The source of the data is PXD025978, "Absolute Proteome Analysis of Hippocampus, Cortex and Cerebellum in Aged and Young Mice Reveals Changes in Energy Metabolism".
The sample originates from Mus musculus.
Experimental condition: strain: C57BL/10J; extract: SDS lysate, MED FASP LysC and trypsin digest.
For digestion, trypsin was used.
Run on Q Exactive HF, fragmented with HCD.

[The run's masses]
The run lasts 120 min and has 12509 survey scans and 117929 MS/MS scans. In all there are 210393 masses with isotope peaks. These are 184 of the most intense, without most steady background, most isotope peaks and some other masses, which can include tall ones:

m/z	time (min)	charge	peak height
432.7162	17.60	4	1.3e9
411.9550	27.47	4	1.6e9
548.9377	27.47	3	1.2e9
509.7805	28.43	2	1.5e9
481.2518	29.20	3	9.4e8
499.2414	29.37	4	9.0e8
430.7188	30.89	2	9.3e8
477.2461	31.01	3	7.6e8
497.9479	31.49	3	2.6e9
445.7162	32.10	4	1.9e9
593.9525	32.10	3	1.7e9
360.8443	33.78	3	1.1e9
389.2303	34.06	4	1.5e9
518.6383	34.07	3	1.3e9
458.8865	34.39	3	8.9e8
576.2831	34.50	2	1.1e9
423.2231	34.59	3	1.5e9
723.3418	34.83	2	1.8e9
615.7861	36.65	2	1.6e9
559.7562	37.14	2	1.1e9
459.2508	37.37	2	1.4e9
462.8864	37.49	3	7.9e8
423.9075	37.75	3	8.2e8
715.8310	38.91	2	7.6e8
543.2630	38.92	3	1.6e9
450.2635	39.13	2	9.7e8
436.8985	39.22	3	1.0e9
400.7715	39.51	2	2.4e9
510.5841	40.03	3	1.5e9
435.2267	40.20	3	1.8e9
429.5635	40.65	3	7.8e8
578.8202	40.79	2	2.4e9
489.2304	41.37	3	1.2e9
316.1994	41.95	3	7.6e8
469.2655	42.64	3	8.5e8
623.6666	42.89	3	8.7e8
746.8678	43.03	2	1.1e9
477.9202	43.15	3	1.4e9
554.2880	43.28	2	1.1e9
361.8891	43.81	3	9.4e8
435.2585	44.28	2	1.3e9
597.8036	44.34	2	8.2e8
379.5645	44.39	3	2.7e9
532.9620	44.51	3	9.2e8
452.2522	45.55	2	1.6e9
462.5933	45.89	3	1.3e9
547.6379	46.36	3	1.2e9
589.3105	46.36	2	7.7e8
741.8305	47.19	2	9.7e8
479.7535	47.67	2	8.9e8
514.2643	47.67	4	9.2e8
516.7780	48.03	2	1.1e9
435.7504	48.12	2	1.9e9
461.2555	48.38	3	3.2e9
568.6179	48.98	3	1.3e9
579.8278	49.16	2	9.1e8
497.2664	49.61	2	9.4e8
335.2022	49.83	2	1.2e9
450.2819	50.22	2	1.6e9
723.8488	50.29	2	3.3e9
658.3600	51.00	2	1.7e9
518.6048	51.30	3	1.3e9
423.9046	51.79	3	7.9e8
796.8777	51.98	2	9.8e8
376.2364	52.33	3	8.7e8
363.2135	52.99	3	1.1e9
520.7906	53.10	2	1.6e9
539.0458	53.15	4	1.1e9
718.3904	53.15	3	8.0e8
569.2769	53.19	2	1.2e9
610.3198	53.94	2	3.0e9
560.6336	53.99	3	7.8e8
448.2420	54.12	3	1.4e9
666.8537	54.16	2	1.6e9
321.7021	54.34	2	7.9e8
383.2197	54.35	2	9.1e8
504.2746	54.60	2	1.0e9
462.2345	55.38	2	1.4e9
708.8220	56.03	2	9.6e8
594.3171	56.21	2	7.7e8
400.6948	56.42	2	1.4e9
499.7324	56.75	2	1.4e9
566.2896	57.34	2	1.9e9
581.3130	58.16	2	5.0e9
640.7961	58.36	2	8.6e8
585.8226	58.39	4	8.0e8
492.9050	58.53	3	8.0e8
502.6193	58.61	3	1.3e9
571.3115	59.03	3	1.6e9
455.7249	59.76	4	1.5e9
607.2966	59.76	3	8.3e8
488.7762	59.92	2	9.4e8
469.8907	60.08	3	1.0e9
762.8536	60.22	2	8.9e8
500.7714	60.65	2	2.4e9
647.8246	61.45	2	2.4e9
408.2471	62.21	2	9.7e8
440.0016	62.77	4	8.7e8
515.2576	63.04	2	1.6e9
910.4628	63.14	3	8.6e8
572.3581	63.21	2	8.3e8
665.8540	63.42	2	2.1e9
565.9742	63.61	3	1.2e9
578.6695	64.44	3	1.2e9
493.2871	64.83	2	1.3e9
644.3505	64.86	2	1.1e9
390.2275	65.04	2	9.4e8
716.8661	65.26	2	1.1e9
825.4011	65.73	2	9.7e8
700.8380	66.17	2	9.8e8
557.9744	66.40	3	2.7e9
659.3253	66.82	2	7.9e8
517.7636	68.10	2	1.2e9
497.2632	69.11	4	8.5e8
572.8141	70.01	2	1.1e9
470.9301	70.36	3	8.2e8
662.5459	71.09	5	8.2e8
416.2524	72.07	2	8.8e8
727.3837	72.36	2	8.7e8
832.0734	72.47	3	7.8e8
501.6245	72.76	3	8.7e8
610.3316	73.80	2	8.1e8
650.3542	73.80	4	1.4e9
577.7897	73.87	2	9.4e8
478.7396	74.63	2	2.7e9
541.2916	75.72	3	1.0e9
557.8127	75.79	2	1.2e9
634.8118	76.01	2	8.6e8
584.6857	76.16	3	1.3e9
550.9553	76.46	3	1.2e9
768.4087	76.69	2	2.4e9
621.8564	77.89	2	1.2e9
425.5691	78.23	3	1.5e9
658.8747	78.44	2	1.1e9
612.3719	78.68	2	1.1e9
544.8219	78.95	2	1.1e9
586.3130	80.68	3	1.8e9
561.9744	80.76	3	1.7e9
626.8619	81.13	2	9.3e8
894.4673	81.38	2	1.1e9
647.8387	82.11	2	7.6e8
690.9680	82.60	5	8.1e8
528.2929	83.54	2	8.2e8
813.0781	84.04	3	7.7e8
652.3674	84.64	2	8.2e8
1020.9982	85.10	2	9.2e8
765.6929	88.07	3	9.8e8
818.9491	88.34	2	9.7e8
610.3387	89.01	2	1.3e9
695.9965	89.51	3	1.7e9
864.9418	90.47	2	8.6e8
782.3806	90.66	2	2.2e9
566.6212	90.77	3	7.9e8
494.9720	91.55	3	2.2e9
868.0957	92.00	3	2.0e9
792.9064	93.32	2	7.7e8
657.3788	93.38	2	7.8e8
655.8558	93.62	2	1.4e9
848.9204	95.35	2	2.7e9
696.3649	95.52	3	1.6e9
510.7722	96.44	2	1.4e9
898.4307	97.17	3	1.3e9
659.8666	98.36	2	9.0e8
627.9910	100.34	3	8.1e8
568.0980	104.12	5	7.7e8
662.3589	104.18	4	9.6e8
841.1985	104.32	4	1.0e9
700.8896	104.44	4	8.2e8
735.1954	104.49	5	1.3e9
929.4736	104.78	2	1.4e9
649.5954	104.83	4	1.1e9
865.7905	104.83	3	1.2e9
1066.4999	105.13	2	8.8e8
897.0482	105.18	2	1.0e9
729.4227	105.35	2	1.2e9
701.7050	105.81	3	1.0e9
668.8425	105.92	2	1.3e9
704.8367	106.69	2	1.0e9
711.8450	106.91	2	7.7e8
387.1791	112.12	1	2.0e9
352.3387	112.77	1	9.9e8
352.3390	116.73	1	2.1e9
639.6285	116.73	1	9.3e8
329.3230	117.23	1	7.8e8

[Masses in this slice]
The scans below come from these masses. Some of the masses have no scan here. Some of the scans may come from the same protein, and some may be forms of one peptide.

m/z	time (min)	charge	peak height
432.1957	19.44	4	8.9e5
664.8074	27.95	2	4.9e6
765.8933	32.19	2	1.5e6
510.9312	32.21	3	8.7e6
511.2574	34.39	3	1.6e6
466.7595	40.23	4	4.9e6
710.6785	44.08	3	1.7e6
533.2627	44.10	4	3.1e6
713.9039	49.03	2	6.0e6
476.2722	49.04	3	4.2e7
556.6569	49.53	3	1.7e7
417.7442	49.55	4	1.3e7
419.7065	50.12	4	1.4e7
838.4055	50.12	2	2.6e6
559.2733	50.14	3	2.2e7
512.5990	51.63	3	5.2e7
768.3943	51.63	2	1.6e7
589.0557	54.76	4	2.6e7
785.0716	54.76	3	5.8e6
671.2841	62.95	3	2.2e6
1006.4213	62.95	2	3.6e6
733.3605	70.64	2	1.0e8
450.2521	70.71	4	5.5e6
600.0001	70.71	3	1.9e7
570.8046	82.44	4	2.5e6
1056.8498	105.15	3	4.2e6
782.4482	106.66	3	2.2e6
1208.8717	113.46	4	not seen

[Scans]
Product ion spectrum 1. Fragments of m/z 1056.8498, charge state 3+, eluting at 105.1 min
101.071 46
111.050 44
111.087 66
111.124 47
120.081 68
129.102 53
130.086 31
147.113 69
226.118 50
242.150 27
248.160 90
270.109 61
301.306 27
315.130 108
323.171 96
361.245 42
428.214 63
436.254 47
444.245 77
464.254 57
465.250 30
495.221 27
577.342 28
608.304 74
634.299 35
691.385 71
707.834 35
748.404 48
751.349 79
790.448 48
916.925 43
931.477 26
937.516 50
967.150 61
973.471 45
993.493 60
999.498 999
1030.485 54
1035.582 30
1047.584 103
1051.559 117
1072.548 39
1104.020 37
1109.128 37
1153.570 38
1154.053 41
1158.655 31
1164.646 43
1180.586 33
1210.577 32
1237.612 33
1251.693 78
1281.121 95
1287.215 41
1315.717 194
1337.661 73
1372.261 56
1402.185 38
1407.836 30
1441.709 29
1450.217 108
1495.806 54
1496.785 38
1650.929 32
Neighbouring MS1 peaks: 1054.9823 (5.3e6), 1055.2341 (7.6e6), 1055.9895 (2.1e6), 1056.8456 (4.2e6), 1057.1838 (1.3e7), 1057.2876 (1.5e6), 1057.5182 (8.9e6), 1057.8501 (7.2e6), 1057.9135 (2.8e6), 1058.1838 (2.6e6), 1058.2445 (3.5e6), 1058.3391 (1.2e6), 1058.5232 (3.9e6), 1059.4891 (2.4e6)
Best match: GDPPQLSNSEEREFSPSFINFVNLCLTK
ID confidence: 99%
Source protein: Dual specificity mitogen-activated protein kinase kinase 4 (Map2k4, P47809)
Fragment assignments:
Imm-Q 101.071
Imm-F 120.081
y1-H2O 129.102
y1-NH3 130.086
y1 147.113
internal-PQ 226.118
internal-QL 242.150
y2 248.160
b3 270.109
internal-PPQ 323.171
y3 361.245
internal-PPQL 436.254
y4 464.254
b5 495.221
y5 577.342
b6 608.304
y6 691.385
y13^2 748.404
y7 790.448
y8 937.516
y25^3 967.150
y26^3 999.498
y9 1051.559
y18^2 1072.548
y10 1164.646
y20^2 1180.586
y21^2 1237.612
y22^2 1281.121
y23^2 1337.661
y25-NH3^2 1441.709
y25^2 1450.217
y13 1495.806

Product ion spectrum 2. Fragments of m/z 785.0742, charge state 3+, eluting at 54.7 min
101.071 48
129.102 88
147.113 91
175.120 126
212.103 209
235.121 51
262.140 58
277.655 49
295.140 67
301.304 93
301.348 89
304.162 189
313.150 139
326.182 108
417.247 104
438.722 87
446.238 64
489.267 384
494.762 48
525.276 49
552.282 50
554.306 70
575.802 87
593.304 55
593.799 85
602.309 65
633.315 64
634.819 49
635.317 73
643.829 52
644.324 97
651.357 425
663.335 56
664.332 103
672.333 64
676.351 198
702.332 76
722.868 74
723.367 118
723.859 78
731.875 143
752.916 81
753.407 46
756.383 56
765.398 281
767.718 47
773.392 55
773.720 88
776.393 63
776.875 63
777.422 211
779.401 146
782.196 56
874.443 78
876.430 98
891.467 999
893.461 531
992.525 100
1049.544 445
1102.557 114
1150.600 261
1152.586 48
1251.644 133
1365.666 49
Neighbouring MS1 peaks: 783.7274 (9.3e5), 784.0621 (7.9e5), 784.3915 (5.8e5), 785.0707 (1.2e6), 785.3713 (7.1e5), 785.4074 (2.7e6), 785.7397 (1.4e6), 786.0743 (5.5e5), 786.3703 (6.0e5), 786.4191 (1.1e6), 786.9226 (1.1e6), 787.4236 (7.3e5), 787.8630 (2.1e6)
Best match: STARFTLNPNTTGVQNPHIER
ID confidence: 99%
Source protein: Dual specificity mitogen-activated protein kinase kinase 4 (Map2k4, P47809)
Fragment assignments:
Imm-Q 101.071
y1 175.120
internal-NP 212.103
internal-PH 235.121
y4^2 277.655
internal-PNT-H2O 295.140
y2 304.162
internal-PNT 313.150
y5^2 326.182
y3 417.247
y7-NH3^2 438.722
b8^2 446.238
b9^2 494.762
y9^2 525.276
y4 554.306
y10^2 575.802
b11-H2O^2 593.304
b11-NH3^2 593.799
b11^2 602.309
b12-H2O^2 643.829
b12-NH3^2 644.324
y5 651.357
b6 664.332
b13-H2O^2 672.333
y13-H2O^2 722.868
y13-NH3^2 723.367
y13^2 731.875
y6 765.398
b7 777.422
parent-NH3^3 779.401
b8-NH3 874.443
y7-NH3 876.430
b8 891.467
y7 893.461
y8 992.525
y9 1049.544
b10 1102.557
y10 1150.600
y11 1251.644
y12 1365.666

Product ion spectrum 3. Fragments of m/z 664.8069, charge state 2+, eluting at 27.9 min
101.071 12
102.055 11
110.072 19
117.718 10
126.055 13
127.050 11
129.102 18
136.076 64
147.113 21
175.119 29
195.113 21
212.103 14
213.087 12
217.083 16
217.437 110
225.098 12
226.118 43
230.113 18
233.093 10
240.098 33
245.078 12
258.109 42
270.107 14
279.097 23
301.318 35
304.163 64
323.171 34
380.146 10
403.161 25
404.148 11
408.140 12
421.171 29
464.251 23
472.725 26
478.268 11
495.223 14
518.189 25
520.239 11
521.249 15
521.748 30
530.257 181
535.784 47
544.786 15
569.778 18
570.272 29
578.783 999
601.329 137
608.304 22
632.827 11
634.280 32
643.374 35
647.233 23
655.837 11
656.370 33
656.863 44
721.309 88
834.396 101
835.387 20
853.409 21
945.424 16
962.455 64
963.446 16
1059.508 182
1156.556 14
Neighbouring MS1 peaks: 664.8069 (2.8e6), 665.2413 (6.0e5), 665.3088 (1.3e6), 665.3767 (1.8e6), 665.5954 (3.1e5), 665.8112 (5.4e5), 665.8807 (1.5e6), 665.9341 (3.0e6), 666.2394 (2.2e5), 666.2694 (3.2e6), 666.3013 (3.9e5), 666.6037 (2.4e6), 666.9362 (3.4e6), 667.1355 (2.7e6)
Against scan 1, this peptide measures about 1839.93 Da lighter. Shared peaks include that scan's b3, b5 and b6. Shifted by that mass, divided by the ion's charge: scan 1's y25^2 to 530.257 (y9^2 here).
Best match: GDPPQLSNSEER
ID confidence: 99%
Source protein: Dual specificity mitogen-activated protein kinase kinase 4 (Map2k4, P47809)
Fragment assignments:
Imm-Q 101.071
Imm-E 102.055
y1 175.119
internal-PP 195.113
internal-DP 213.087
internal-SE 217.083
internal-PQ 226.118
b3 270.107
y2 304.163
internal-PPQ 323.171
y8-H2O^2 472.725
b5 495.223
y4 520.239
y9-H2O^2 521.249
y9-NH3^2 521.748
y9^2 530.257
y10-H2O^2 569.778
y10-NH3^2 570.272
y10^2 578.783
b6 608.304
y5 634.280
y6 721.309
y7 834.396
y8-NH3 945.424
y8 962.455
y9 1059.508
y10 1156.556

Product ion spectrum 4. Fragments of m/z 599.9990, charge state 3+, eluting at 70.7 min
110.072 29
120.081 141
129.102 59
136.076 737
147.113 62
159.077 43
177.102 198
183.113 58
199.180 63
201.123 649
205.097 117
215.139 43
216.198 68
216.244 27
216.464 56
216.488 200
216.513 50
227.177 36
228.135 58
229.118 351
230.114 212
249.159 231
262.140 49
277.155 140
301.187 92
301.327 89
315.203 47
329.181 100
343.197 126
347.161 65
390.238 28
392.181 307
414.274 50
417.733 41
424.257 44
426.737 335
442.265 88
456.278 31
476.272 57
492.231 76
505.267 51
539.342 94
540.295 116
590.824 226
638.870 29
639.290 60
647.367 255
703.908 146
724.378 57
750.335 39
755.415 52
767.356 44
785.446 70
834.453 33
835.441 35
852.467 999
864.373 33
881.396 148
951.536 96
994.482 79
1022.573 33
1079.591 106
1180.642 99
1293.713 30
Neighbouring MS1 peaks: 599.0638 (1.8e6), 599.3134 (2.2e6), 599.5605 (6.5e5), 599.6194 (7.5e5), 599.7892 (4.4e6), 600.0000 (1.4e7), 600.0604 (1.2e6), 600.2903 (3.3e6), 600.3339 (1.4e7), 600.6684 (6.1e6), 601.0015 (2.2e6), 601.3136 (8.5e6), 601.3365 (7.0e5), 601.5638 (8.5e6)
Best match: DLYILTGAVPSEHRVK
ID confidence: 99%
Source protein: Endonuclease domain-containing 1 protein (Endod1, Q8C522)
Fragment assignments:
Imm-H 110.072
y1-H2O 129.102
Imm-Y 136.076
y1 147.113
internal-TG 159.077
internal-IL-CO 199.180
a2 201.123
internal-LT 215.139
internal-IL 227.177
internal-GAV 228.135
b2 229.118
internal-TGA 230.114
internal-LY-CO 249.159
internal-LY 277.155
internal-TGAV 329.181
internal-LTGA 343.197
internal-LYI 390.238
b3 392.181
y7-H2O^2 417.733
y7^2 426.737
y8^2 476.272
b4 505.267
y4 539.342
y10^2 540.295
y11^2 590.824
y12^2 647.367
y13^2 703.908
y6 755.415
y14^2 785.446
y7-H2O 834.453
y7-NH3 835.441
y7 852.467
y8 951.536
y9 1022.573
y10 1079.591
y11 1180.642

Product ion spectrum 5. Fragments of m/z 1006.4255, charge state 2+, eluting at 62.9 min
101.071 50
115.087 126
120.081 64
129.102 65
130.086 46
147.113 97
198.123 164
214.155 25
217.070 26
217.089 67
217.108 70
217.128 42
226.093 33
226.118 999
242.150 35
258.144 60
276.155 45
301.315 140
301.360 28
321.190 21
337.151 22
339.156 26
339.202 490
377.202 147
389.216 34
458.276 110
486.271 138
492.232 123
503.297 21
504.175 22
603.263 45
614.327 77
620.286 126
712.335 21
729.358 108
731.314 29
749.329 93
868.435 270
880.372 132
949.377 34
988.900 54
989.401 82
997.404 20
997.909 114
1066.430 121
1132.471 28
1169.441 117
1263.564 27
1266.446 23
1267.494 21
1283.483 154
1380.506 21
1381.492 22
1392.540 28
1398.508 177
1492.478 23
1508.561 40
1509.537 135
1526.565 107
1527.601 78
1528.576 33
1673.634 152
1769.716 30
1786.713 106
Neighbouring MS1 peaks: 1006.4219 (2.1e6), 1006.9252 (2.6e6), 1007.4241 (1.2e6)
Best match: PQLFQDNCGEMEQDTEK
ID confidence: 99%
Source protein: Endonuclease domain-containing 1 protein (Endod1, Q8C522)
Fragment assignments:
Imm-Q 101.071
Imm-F 120.081
y1-H2O 129.102
y1-NH3 130.086
y1 147.113
a2 198.123
internal-QL-CO 214.155
b2 226.118
internal-QL 242.150
y2-H2O 258.144
y2 276.155
b3-H2O 321.190
b3 339.202
y3 377.202
internal-QLF 389.216
a4 458.276
b4 486.271
y4 492.232
internal-MEQD 504.175
y5-NH3 603.263
b5 614.327
y5 620.286
b6-NH3 712.335
b6 729.358
y6-H2O 731.314
y6 749.329
y7 880.372
y16-NH3^2 949.377
parent-H2O^2 997.404
parent-NH3^2 997.909
y9 1066.430
b10 1132.471
y10 1169.441
y11-NH3 1266.446
y11 1283.483
y12-H2O 1380.506
y12-NH3 1381.492
b12 1392.540
y12 1398.508
y13-H2O 1508.561
y13-NH3 1509.537
y13 1526.565
y14 1673.634
y15-NH3 1769.716
y15 1786.713

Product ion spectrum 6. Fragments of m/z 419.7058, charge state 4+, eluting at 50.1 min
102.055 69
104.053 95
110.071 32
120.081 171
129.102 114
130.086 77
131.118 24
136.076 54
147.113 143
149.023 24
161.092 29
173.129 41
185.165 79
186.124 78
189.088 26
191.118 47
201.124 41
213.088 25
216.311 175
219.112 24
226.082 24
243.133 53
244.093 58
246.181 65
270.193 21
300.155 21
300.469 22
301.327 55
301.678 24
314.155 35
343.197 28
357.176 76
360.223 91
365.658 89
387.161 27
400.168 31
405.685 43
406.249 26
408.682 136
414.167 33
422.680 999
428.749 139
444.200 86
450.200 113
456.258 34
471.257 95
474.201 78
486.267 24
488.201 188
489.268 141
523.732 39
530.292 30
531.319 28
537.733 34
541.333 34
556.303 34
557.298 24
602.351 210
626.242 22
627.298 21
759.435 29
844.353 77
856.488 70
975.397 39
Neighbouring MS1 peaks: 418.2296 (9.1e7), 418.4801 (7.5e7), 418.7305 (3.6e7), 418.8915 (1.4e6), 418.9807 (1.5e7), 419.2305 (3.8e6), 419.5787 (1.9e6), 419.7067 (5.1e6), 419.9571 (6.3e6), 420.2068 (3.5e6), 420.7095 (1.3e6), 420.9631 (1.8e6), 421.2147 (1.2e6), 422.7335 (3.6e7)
Best match: AFDRHCNMVLENVK
ID confidence: 99%
Source protein: Small nuclear ribonucleoprotein Sm D2 (Snrpd2, P62317)
Fragment assignments:
Imm-E 102.055
Imm-M 104.053
Imm-H 110.071
Imm-F 120.081
y1-H2O 129.102
y1-NH3 130.086
y1 147.113
a2 191.118
b2 219.112
internal-EN-H2O 226.082
internal-LE 243.133
internal-EN 244.093
y2 246.181
y5^2 301.678
b5^2 314.155
y3-NH3 343.197
internal-LEN 357.176
y3 360.223
b6^2 365.658
b7-NH3^2 414.167
b7^2 422.680
y4-H2O 471.257
b8^2 488.201
y4 489.268
b9^2 537.733
y5 602.351
b5 627.298
b7 844.353
b8 975.397

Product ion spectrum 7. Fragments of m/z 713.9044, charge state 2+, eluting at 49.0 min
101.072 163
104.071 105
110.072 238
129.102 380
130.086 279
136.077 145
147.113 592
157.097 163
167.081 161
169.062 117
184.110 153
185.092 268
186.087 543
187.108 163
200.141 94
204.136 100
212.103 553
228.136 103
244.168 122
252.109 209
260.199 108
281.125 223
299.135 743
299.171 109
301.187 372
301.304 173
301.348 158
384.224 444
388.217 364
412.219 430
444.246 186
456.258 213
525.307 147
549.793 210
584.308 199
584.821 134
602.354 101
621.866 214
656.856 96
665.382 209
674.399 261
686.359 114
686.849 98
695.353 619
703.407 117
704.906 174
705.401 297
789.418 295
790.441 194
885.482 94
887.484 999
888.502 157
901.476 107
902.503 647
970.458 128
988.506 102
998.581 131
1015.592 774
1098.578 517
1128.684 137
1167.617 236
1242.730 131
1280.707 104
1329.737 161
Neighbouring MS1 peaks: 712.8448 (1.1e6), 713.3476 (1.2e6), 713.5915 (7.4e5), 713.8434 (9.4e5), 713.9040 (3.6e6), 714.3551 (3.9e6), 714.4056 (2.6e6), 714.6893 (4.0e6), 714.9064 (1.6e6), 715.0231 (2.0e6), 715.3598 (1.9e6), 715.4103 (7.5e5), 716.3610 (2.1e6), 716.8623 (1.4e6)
Best match: PSNILLDRSGNIK
ID confidence: 60%
Other candidates: PSNILVNSRGEIK - 35%
The evidence is split between these peptides.
Source protein: Dual specificity mitogen-activated protein kinase kinase 4 (Map2k4, P47809), if the peptide is right
Fragment assignments, assuming the first:
y1-H2O 129.102
y1-NH3 130.086
y1 147.113
a2 157.097
b2-H2O 167.081
b2 185.092
internal-NI-CO 200.141
internal-NI 228.136
y2 260.199
b3-H2O 281.125
b3 299.135
a4 384.224
b4 412.219
b5 525.307
b11^2 584.308
y11^2 621.866
y12-NH3^2 656.856
y12^2 665.382
y6 674.399
parent-H2O^2 704.906
parent-NH3^2 705.401
y7 789.418
y8-NH3 885.482
y8 902.503
y9-NH3 998.581
y9 1015.592
y10 1128.684
b11 1167.617
y11 1242.730
b12 1280.707
y12 1329.737

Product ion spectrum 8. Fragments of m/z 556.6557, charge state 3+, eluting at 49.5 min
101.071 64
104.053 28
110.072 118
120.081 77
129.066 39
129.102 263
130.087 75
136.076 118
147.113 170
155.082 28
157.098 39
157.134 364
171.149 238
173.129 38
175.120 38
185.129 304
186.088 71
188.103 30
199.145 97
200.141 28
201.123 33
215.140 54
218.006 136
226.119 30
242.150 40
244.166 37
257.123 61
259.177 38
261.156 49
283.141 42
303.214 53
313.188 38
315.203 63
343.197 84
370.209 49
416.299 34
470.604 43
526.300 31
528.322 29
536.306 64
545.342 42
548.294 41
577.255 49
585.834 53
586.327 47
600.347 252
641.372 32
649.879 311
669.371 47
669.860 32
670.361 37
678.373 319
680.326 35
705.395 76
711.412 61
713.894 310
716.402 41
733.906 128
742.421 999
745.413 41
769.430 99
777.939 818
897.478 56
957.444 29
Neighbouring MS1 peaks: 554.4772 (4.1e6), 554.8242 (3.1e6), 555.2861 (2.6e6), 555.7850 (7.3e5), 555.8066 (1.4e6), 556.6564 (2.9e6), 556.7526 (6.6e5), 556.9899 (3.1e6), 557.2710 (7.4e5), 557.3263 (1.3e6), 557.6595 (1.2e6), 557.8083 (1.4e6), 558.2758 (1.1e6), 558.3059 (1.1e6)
Best match: IAGQVGRLQAELERK
ID confidence: 99%
Source protein: F-box only protein 41 (Fbxo41, Q6NS60)
Fragment assignments:
Imm-Q 101.071
internal-AG 129.066
y1-H2O 129.102
y1-NH3 130.087
y1 147.113
internal-VG 157.098
a2 157.134
b2 185.129
internal-GQ 186.088
b3 242.150
internal-AGQ 257.123
y2 303.214
internal-LQA 313.188
b4 370.209
b6 526.300
y4 545.342
y10^2 600.347
y11-NH3^2 641.372
y11^2 649.879
y12-NH3^2 705.395
y13-NH3^2 733.906
y13^2 742.421
y14-NH3^2 769.430
y14^2 777.939

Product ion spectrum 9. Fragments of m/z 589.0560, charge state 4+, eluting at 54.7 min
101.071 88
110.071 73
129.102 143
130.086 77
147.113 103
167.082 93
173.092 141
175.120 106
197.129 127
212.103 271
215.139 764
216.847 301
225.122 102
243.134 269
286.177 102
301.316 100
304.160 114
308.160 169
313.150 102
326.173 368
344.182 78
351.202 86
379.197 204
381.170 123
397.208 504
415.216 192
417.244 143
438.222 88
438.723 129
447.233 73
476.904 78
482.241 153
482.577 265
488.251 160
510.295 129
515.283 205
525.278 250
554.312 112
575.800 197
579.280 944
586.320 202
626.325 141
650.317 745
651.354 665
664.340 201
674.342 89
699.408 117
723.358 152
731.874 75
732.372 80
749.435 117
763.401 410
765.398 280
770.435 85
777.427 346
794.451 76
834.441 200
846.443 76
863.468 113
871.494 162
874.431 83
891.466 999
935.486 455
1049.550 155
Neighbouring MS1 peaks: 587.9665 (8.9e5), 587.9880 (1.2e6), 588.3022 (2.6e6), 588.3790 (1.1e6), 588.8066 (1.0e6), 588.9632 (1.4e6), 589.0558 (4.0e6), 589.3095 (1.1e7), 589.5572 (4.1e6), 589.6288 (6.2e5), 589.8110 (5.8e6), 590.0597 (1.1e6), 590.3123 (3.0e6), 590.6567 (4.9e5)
The same neutral mass as scan 2, at another charge and at about the same time. The peaks in common include scan 2's y2, y3, y5, y6, y9, y9^2, y10^2 and y13^2.
Best match: STARFTLNPNTTGVQNPHIER
ID confidence: 99%
Source protein: Dual specificity mitogen-activated protein kinase kinase 4 (Map2k4, P47809)
Fragment assignments:
Imm-Q 101.071
Imm-H 110.071
y1 175.120
y2 304.160
internal-PNT 313.150
y3 417.244
y7-H2O^2 438.222
y7-NH3^2 438.723
y7^2 447.233
y13^3 488.251
y9^2 525.278
y10^2 575.800
y11^2 626.325
y5 651.354
b6 664.340
y12-H2O^2 674.342
y13-NH3^2 723.358
y13^2 731.874
y13^2 M+1 732.372
a7 749.435
y6 765.398
b7 777.427
a8 863.468
b8-NH3 874.431
b8 891.466
y9 1049.550
Probably mixed in: EITALAPSTM(ox)K (2+), giving y1 147.113, b2 243.134, b3 344.182, b4 415.216, y5 579.280, y6 650.317, y7 763.401, y8 834.441, y9 935.486

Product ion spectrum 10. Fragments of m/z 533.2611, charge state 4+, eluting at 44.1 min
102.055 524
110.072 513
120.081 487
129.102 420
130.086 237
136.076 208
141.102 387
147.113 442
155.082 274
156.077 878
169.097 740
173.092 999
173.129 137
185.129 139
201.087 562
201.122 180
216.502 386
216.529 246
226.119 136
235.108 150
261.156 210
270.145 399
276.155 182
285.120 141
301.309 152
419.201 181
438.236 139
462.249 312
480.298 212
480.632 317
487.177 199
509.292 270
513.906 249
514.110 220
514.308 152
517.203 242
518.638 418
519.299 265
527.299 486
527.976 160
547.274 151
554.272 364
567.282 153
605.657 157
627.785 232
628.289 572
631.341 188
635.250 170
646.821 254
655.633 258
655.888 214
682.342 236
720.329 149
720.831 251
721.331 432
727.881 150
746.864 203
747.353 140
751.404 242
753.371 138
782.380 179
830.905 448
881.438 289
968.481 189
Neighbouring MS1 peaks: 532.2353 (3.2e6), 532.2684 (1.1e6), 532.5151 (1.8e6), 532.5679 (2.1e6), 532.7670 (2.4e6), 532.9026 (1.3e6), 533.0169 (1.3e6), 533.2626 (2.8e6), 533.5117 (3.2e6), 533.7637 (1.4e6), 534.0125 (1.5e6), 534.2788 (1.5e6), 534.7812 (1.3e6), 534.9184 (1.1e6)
Best match: AEPATPAEAAQSDRHSLLEH
ID confidence: 99%
Source protein: Myb-binding protein 1A (Mybbp1a, Q7TPV4)
Fragment assignments:
Imm-E 102.055
Imm-H 110.072
y1 156.077
a2 173.092
b2 201.087
a3 270.145
y2 285.120
internal-PATPA 438.236
y9^2 547.274
y15^3 554.272
b6 567.282
y11^2 646.821
y12^2 682.342
y13^2 746.864
y14^2 782.380
y15^2 830.905
y16^2 881.438

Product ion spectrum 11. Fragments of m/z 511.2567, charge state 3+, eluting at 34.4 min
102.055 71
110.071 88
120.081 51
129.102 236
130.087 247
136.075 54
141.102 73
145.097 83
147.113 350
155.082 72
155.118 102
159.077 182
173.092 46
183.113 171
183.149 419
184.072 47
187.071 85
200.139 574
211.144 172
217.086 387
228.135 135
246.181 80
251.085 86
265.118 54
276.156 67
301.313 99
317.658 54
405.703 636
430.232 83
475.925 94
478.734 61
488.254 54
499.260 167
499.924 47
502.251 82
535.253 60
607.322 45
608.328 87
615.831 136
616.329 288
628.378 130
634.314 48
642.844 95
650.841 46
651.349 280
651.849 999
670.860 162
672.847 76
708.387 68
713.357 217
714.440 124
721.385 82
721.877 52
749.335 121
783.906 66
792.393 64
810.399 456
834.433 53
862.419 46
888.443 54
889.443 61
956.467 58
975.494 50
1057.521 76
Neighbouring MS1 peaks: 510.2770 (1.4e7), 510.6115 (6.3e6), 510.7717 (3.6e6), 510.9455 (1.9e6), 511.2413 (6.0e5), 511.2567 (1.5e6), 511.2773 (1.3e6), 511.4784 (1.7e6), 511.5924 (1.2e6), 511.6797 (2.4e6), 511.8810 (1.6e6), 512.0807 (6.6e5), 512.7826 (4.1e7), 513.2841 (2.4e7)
Best match: NNTQVLIN(deam)CRNNK
ID confidence: 55%
Source protein: Small nuclear ribonucleoprotein Sm D2 (Snrpd2, P62317), if the peptide is right
Fragment assignments:
y1-H2O 129.102
y1-NH3 130.087
y1 147.113
y5^2 317.658
y8^2 488.254
y5 634.314
y6 749.335
y7 862.419
y8 975.494

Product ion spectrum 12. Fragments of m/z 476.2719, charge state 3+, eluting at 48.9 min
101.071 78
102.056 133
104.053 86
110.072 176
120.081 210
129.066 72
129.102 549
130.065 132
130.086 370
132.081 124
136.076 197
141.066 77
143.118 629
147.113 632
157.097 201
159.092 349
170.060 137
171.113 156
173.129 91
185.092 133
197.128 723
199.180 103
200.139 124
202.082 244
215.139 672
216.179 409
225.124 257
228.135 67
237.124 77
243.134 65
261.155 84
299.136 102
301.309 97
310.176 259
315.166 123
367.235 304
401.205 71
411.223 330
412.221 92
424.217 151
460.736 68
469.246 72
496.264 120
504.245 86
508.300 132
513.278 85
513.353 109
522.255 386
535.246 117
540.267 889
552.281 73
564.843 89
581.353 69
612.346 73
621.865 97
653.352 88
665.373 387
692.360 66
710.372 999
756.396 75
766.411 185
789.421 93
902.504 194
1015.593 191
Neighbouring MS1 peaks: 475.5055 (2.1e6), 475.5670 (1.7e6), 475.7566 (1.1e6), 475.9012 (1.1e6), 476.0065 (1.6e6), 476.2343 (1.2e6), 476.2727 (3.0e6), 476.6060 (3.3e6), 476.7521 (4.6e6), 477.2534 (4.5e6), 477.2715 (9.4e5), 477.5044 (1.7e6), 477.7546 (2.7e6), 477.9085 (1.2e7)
Best match: PSNILLDRSGNIK
ID confidence: 65%
Other candidates: PSNILVNSRGEIK - 30%
The evidence is split between these peptides.
Source protein: Dual specificity mitogen-activated protein kinase kinase 4 (Map2k4, P47809), if the peptide is right
Fragment assignments, assuming the first:
y1-H2O 129.102
y1-NH3 130.086
y1 147.113
a2 157.097
b2 185.092
b3 299.136
b4 412.221
y9^2 508.300
y10^2 564.843
y11^2 621.865
y12^2 665.373
y7 789.421
y8 902.504
y9 1015.593

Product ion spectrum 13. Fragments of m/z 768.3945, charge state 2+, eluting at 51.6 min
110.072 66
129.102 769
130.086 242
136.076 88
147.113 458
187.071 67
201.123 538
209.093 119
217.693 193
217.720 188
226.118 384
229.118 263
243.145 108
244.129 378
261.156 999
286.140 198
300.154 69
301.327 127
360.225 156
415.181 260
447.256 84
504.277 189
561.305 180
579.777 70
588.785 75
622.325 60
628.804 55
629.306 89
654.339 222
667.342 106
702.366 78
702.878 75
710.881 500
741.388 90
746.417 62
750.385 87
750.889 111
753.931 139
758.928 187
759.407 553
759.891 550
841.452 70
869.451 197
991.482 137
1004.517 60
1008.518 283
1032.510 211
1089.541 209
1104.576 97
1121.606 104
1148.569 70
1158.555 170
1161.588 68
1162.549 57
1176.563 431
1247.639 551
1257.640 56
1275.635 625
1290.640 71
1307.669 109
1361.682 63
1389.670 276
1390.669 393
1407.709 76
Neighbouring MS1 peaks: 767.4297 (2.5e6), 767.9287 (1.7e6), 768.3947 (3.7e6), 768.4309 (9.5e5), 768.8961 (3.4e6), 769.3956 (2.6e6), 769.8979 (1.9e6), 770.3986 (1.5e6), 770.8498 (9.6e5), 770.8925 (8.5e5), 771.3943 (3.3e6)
Best match: DLGEIGRGAYGSVNK
ID confidence: 99%
Source protein: Dual specificity mitogen-activated protein kinase kinase 4 (Map2k4, P47809)
Fragment assignments:
y1-H2O 129.102
y1-NH3 130.086
Imm-Y 136.076
y1 147.113
internal-GE 187.071
a2 201.123
b2 229.118
y2-H2O 243.145
y2-NH3 244.129
y2 261.156
b3 286.140
internal-LGE 300.154
y3 360.225
b4 415.181
y4 447.256
y5 504.277
y11^2 561.305
b12-H2O^2 579.777
b12^2 588.785
y13^2 654.339
y6 667.342
y14-NH3^2 702.366
y14^2 710.881
b7 741.388
a9 841.452
b9 869.451
a10 1004.517
y10 1008.518
b10 1032.510
b11 1089.541
y11-NH3 1104.576
y11 1121.606
a12 1148.569
b12-H2O 1158.555
b12 1176.563
a13 1247.639
b13 1275.635
y13-NH3 1290.640
y13 1307.669
a14 1361.682
b14 1389.670
b14 M+1 1390.669

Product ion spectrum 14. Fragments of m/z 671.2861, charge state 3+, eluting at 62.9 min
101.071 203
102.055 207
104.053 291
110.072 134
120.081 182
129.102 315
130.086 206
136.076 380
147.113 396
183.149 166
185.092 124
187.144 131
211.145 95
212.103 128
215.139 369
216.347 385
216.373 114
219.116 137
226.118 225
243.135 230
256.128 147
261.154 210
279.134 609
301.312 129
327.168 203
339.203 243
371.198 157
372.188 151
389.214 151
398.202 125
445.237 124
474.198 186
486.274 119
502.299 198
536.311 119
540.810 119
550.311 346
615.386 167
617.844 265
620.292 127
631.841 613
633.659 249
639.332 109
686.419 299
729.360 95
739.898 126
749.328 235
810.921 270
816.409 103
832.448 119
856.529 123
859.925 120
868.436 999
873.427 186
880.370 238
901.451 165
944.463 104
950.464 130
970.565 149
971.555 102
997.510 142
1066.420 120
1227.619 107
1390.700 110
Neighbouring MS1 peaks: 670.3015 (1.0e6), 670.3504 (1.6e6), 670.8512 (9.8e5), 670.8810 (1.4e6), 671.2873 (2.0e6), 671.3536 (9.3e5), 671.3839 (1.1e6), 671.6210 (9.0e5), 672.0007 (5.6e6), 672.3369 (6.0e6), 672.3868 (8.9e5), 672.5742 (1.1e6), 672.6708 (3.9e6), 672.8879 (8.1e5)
The same neutral mass as scan 5, in a different charge state and at about the same time. Shared peaks include scan 5's b3, b4, b6, y1, y5, y6, y7 and y9.
Best match: PQLFQDNCGEMEQDTEK
ID confidence: 99%
Source protein: Endonuclease domain-containing 1 protein (Endod1, Q8C522)
Fragment assignments:
Imm-Q 101.071
Imm-E 102.055
Imm-M 104.053
Imm-F 120.081
y1-H2O 129.102
y1-NH3 130.086
y1 147.113
b2 226.118
b3 339.203
b4 486.274
y5 620.292
b6 729.360
y6 749.328
y7 880.370
y9 1066.420

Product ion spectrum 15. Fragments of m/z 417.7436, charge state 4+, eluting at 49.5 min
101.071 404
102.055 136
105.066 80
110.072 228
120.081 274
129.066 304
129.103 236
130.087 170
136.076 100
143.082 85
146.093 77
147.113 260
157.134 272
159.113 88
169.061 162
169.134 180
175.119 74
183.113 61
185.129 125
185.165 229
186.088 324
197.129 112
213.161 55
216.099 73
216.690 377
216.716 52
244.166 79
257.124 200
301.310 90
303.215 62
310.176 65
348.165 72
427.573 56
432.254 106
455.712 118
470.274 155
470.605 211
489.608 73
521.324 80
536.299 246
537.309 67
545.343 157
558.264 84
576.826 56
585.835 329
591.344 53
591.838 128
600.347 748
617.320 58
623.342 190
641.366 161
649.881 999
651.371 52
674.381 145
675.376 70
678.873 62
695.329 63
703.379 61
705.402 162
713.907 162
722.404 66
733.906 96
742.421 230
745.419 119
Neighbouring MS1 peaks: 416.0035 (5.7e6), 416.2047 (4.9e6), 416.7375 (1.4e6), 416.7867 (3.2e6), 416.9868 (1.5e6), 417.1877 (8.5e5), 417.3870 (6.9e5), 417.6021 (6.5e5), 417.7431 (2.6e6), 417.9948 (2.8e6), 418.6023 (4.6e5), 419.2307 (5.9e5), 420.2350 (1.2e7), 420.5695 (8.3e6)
The same neutral mass as scan 8, in a different charge state and at about the same time. Recurring here: that scan's b2, y1, y2, y4, y10^2, y11^2 and y13^2.
Best match: IAGQVGRLQAELERK
ID confidence: 99%
Source protein: F-box only protein 41 (Fbxo41, Q6NS60)
Fragment assignments:
Imm-Q 101.071
Imm-E 102.055
y1-H2O 129.103
y1-NH3 130.087
y1 147.113
a2 157.134
b2 185.129
internal-AGQ 257.124
y2 303.215
y3 432.254
y4 545.343
y10-H2O^2 591.344
y10-NH3^2 591.838
y10^2 600.347
y11-NH3^2 641.366
y11^2 649.881
y5 674.381
y12-NH3^2 705.402
y12^2 713.907
y13-NH3^2 733.906
y13^2 742.421
y6 745.419

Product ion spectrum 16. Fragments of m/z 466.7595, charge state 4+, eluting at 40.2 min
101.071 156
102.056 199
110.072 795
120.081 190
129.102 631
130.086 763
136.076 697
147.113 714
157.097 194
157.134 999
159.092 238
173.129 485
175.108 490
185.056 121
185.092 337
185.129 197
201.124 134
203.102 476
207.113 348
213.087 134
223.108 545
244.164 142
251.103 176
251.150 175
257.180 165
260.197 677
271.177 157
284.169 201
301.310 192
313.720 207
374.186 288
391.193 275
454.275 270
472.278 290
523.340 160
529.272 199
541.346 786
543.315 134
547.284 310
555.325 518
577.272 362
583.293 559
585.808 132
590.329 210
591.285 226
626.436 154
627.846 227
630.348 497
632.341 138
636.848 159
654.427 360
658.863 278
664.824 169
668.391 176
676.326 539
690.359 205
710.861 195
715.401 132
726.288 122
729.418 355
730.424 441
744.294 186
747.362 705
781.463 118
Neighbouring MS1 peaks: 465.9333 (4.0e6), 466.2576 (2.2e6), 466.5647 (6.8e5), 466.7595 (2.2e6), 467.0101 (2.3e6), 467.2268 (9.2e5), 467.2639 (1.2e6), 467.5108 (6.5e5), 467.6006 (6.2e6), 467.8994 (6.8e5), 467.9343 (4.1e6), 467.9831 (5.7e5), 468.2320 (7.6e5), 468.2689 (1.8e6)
Best match: ALSYLHNQGVIHRDIK
ID confidence: 99%
Source protein: Serine/threonine-protein kinase PAK 5 (Pak5, Q8C015)
Fragment assignments:
Imm-Q 101.071
Imm-H 110.072
y1-H2O 129.102
y1-NH3 130.086
Imm-Y 136.076
y1 147.113
a2 157.134
b2 185.129
a3 244.164
y2 260.197
y10^2 590.329
y11^2 658.863
y5 668.391
y12^2 715.401
y6 781.463
Probably mixed in: GIRLTIAEERDK (3+), giving b5 541.346, y4 547.284, b6 654.427, y5 676.326, y6 747.362

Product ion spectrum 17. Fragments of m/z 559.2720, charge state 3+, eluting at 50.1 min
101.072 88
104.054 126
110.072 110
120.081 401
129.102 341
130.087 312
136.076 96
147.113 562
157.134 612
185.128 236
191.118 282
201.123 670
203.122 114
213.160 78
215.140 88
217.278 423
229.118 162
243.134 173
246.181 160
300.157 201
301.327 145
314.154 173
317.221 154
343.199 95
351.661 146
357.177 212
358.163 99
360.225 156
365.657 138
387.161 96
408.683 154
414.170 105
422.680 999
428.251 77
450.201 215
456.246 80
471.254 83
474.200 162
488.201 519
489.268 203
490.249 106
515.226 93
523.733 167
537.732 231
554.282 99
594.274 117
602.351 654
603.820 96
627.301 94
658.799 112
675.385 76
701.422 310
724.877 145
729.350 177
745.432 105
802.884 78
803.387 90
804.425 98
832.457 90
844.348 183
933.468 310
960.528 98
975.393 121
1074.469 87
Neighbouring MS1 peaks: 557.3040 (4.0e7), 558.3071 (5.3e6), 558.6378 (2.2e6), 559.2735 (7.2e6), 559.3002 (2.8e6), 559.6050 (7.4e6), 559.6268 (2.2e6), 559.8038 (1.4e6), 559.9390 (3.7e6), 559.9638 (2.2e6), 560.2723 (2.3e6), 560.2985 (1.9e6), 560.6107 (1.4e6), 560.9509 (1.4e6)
Same neutral mass as scan 6, at another charge and at about the same time. Shared peaks include that scan's b8, b8^2, b9^2, y1, y2, y3, y4 and y5.
Best match: AFDRHCNMVLENVK
ID confidence: 99%
Source protein: Small nuclear ribonucleoprotein Sm D2 (Snrpd2, P62317)
Fragment assignments:
Imm-M 104.054
Imm-H 110.072
Imm-F 120.081
y1-H2O 129.102
y1-NH3 130.087
y1 147.113
a2 191.118
internal-VL 213.160
internal-LE-CO 215.140
internal-LE 243.134
y2 246.181
b5^2 314.154
y3-NH3 343.199
internal-LEN 357.177
y3 360.225
b6^2 365.657
b7-NH3^2 414.170
b7^2 422.680
internal-VLEN 456.246
y4-H2O 471.254
b8^2 488.201
y4 489.268
b4 490.249
b9^2 537.732
b10^2 594.274
y5 602.351
b5 627.301
b11^2 658.799
y6 701.422
y12^2 729.350
y13^2 802.884
y13^2 M+1 803.387
y7 832.457
b7 844.348
b8 975.393
b9 1074.469

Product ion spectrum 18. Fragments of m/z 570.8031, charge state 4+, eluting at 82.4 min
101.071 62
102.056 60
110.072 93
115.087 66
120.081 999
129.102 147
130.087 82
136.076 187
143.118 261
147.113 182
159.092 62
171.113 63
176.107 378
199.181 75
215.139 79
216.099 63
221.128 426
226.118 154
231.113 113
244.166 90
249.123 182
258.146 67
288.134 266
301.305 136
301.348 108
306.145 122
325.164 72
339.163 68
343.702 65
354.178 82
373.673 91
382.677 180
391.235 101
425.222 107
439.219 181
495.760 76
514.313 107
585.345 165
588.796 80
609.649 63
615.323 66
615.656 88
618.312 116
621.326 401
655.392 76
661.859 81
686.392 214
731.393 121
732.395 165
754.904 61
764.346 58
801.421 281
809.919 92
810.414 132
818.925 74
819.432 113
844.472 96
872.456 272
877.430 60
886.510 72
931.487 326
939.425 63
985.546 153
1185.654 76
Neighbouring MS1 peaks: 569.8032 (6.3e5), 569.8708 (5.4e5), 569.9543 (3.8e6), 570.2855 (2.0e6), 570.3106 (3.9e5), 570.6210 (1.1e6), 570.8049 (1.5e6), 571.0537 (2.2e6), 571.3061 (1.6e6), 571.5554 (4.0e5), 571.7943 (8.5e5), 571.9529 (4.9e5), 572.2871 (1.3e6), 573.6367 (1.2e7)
Best match: FTGLPQQWHSLLADTANRPK
ID confidence: 99%
Source protein: Serine/threonine-protein kinase PAK 5 (Pak5, Q8C015)
Fragment assignments:
Imm-Q 101.071
Imm-H 110.072
Imm-F 120.081
y1-H2O 129.102
y1-NH3 130.087
internal-GL-CO 143.118
y1 147.113
Imm-W 159.092
internal-GL 171.113
a2 221.128
internal-PQ 226.118
b2-H2O 231.113
y2 244.166
b2 249.123
b3-H2O 288.134
b3 306.145
y6^2 343.702
internal-PQQ 354.178
y4 514.313
y5 585.345
y16^3 621.326
y12^2 661.859
y6 686.392
b13-H2O^2 731.393
y13^2 754.904
internal-PQQWHS 764.346
y7 801.421
y14-H2O^2 809.919
y14-NH3^2 810.414
y14^2 818.925
y14^2 M+1 819.432
y8 872.456
y16^2 931.487
y9 985.546
y11 1185.654

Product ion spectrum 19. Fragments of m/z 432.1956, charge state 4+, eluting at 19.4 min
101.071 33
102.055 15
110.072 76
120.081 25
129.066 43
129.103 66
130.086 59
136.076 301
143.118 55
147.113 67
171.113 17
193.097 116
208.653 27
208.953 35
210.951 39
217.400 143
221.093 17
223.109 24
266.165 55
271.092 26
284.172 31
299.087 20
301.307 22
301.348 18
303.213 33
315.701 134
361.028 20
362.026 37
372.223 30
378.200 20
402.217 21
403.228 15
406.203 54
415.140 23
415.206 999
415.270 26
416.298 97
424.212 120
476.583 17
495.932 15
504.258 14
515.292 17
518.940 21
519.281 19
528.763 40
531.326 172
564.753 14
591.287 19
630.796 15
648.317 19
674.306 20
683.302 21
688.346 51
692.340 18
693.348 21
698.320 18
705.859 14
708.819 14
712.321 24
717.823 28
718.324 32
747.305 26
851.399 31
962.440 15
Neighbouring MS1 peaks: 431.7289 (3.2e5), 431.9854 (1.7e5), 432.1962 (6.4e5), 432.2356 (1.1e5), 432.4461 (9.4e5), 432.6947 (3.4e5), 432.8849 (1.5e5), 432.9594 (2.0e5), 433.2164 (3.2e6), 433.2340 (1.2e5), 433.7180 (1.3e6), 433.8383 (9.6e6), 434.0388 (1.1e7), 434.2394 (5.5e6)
Best match: AGYSSGSHQYPSGYHK
ID confidence: 99%
Source protein: Serine/threonine-protein kinase PAK 5 (Pak5, Q8C015)
Fragment assignments:
a2 101.071
Imm-H 110.072
b2 129.066
y1-H2O 129.103
y1-NH3 130.086
Imm-Y 136.076
y1 147.113
y2 284.172
y4 504.258
y5 591.287
y11^2 630.796
y12^2 674.306
y6 688.346
y13-H2O^2 708.819
y13^2 717.823
y13^2 M+1 718.324
b8 747.305
y7 851.399
y8-NH3 962.440

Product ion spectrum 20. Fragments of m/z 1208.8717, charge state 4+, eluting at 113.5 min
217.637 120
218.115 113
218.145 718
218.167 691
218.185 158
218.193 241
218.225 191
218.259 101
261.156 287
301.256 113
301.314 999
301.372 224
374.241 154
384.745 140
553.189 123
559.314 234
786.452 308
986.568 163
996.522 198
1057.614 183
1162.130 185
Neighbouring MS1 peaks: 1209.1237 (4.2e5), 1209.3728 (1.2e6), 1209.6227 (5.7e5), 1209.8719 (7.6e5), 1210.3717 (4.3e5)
Best match: none found

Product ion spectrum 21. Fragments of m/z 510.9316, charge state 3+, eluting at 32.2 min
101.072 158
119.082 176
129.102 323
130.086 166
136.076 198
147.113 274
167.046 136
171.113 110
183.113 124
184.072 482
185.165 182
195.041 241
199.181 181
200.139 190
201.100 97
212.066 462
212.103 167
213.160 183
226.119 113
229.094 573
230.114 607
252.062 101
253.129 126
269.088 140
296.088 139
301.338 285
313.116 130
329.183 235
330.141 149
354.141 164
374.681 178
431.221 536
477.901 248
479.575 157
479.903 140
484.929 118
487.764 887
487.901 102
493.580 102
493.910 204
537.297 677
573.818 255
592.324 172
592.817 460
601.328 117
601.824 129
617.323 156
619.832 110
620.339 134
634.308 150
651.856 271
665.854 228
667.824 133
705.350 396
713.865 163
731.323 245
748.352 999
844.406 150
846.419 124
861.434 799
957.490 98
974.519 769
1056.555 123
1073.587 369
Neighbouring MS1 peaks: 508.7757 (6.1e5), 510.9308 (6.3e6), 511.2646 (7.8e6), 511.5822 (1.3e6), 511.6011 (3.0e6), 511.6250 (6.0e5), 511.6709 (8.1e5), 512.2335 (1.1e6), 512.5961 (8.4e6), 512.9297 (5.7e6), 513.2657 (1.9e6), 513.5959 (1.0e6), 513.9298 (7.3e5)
Best match: NNTQVLINCRNNK
ID confidence: 99%
Source protein: Small nuclear ribonucleoprotein Sm D2 (Snrpd2, P62317)
Fragment assignments:
Imm-Q 101.072
y1-H2O 129.102
y1-NH3 130.086
y1 147.113
internal-VL-CO 185.165
a2 201.100
b2-NH3 212.066
internal-TQ-H2O 212.103
internal-VL 213.160
b2 229.094
internal-TQ 230.114
b3-NH3 313.116
internal-TQV 329.183
b3 330.141
y6^2 374.681
y7^2 431.221
y8^2 487.764
y9^2 537.297
y10-NH3^2 592.817
y10^2 601.328
y5 634.308
y11^2 651.856
y6-NH3 731.323
y6 748.352
y7-NH3 844.406
y7 861.434
y8-NH3 957.490
y8 974.519
y9-NH3 1056.555
y9 1073.587

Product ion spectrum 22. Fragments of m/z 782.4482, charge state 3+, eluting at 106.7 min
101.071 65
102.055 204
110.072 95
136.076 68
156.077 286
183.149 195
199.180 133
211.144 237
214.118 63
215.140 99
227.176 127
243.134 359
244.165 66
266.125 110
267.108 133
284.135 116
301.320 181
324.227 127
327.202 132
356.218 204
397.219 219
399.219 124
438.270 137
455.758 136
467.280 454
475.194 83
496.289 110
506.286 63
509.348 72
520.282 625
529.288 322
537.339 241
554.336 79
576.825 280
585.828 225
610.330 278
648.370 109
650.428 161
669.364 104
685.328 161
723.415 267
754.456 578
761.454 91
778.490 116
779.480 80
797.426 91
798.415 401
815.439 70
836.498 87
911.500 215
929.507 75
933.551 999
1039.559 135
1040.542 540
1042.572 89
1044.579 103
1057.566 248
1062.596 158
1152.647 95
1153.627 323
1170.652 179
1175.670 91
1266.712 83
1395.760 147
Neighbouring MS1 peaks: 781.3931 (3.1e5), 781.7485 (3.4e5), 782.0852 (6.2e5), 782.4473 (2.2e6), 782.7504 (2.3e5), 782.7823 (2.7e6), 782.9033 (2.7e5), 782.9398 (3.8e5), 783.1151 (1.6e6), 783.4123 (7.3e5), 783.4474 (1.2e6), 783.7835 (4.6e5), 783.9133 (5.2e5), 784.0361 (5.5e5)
Best match: QPEHPLILELLEPLLNVIQH
ID confidence: 99%
Source protein: Myb-binding protein 1A (Mybbp1a, Q7TPV4)
Fragment assignments:
a1 101.071
Imm-E 102.055
Imm-H 110.072
y1 156.077
internal-PL-CO 183.149
internal-LI-CO 199.180
internal-PL 211.144
internal-NV 214.118
internal-LE-CO 215.140
internal-LI 227.176
internal-LE 243.134
y2-H2O 266.125
y2-NH3 267.108
y2 284.135
internal-PLI 324.227
internal-LNV 327.202
internal-ILE 356.218
y3 397.219
b7-H2O^2 399.219
internal-PLLN 438.270
b8-H2O^2 455.758
y8^2 467.280
b4-NH3 475.194
y4 496.289
b9-H2O^2 520.282
b9^2 529.288
internal-PLLNV 537.339
b10-H2O^2 576.825
b10^2 585.828
y5 610.330
internal-PLLNVI 650.428
b6-NH3 685.328
y6 723.415
b7-H2O 797.426
b7-NH3 798.415
b7 815.439
y7 836.498
b8-NH3 911.500
y8 933.551
b9-H2O 1039.559
b9-NH3 1040.542
y9-H2O 1044.579
b9 1057.566
y9 1062.596
b10-H2O 1152.647
b10-NH3 1153.627
b10 1170.652
y10 1175.670
b11-NH3 1266.712
b12-NH3 1395.760

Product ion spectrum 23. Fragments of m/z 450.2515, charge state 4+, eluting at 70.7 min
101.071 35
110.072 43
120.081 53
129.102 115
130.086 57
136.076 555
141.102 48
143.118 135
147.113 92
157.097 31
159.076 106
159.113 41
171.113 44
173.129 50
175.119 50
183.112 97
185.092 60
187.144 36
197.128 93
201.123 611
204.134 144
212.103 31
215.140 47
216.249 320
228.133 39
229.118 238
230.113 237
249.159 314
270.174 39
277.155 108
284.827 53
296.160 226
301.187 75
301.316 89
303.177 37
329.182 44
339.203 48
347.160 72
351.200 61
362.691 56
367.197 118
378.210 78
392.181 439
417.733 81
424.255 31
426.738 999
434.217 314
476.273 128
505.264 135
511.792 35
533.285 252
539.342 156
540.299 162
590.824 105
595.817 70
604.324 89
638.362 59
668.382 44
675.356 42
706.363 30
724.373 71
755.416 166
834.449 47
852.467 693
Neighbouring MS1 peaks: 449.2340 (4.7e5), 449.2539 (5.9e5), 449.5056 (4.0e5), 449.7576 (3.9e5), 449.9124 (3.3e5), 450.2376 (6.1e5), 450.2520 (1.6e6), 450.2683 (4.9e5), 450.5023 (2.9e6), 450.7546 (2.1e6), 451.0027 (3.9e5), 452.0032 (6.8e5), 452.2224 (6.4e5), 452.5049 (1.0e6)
Same neutral mass as scan 4, at another charge and at about the same time. Shared peaks include that scan's y1, y4, y6, y7, y7^2, y8^2, y10^2 and y11^2.
Best match: DLYILTGAVPSEHRVK
ID confidence: 99%
Source protein: Endonuclease domain-containing 1 protein (Endod1, Q8C522)
Fragment assignments:
Imm-H 110.072
y1-H2O 129.102
y1-NH3 130.086
Imm-Y 136.076
internal-AV-CO 143.118
y1 147.113
internal-PS-CO 157.097
internal-TG 159.076
internal-AV 171.113
internal-PS 185.092
internal-LT-CO 187.144
internal-VP 197.128
a2 201.123
internal-TGA-H2O 212.103
internal-LT 215.140
internal-GAV 228.133
b2 229.118
internal-TGA 230.113
internal-LY-CO 249.159
y4^2 270.174
internal-LY 277.155
y7^3 284.827
internal-TGAV 329.182
y6^2 378.210
b3 392.181
y7-H2O^2 417.733
y7^2 426.738
y8^2 476.273
b4 505.264
y9^2 511.792
y4 539.342
y10^2 540.299
y11^2 590.824
y12-H2O^2 638.362
y5 668.382
internal-PSEHRV 706.363
y6 755.416
y7-H2O 834.449
y7 852.467

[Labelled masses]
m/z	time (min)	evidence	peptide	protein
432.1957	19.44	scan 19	AGYSSGSHQYPSGYHK	Pak5
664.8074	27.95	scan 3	GDPPQLSNSEER	Map2k4
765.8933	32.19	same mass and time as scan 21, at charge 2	NNTQVLINCRNNK	Snrpd2
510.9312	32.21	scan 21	NNTQVLINCRNNK	Snrpd2
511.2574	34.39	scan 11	NNTQVLIN(deam)CRNNK (uncertain)	Snrpd2, if the peptide is right
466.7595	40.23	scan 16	ALSYLHNQGVIHRDIK	Pak5
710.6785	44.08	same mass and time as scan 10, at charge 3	AEPATPAEAAQSDRHSLLEH	Mybbp1a
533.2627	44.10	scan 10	AEPATPAEAAQSDRHSLLEH	Mybbp1a
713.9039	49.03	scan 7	PSNILLDRSGNIK (uncertain)	Map2k4, if the peptide is right
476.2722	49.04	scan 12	PSNILLDRSGNIK (uncertain)	Map2k4, if the peptide is right
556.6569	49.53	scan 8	IAGQVGRLQAELERK	Fbxo41
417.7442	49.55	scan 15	IAGQVGRLQAELERK	Fbxo41
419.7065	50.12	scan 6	AFDRHCNMVLENVK	Snrpd2
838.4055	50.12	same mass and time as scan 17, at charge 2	AFDRHCNMVLENVK	Snrpd2
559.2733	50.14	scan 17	AFDRHCNMVLENVK	Snrpd2
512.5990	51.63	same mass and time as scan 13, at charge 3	DLGEIGRGAYGSVNK	Map2k4
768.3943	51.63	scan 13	DLGEIGRGAYGSVNK	Map2k4
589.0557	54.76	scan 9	STARFTLNPNTTGVQNPHIER	Map2k4
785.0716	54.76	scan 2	STARFTLNPNTTGVQNPHIER	Map2k4
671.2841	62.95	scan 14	PQLFQDNCGEMEQDTEK	Endod1
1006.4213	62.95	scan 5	PQLFQDNCGEMEQDTEK	Endod1
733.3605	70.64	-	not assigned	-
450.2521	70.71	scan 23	DLYILTGAVPSEHRVK	Endod1
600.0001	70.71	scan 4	DLYILTGAVPSEHRVK	Endod1
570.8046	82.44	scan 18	FTGLPQQWHSLLADTANRPK	Pak5
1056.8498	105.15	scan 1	GDPPQLSNSEEREFSPSFINFVNLCLTK	Map2k4
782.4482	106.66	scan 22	QPEHPLILELLEPLLNVIQH	Mybbp1a
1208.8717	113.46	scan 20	not assigned	-

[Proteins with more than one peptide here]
- Scans 1, 2, 3, 9 and 13: 4 peptides of Dual specificity mitogen-activated protein kinase kinase 4 (Map2k4, P47809). These scans cover residues 53-73, 102-116 and 321-348 of its 397 residues. Scans 7 and 12 may belong here too.
- Scans 4, 5, 14 and 23: 2 peptides of Endonuclease domain-containing 1 protein (Endod1, Q8C522). These scans cover residues 195-210 and 262-278 of its 501 residues.
- Scans 6, 17 and 21: 2 peptides of Small nuclear ribonucleoprotein Sm D2 (Snrpd2, P62317). These scans cover residues 38-50 and 58-71 of its 118 residues. Scan 11 may belong here too.
- Scans 10 and 22: 2 peptides of Myb-binding protein 1A (Mybbp1a, Q7TPV4). These scans cover residues 10-29 and 838-857 of its 1344 residues.
- Scans 16, 18 and 19: 3 peptides of Serine/threonine-protein kinase PAK 5 (Pak5, Q8C015). These scans cover residues 32-51, 364-379 and 555-570 of its 719 residues.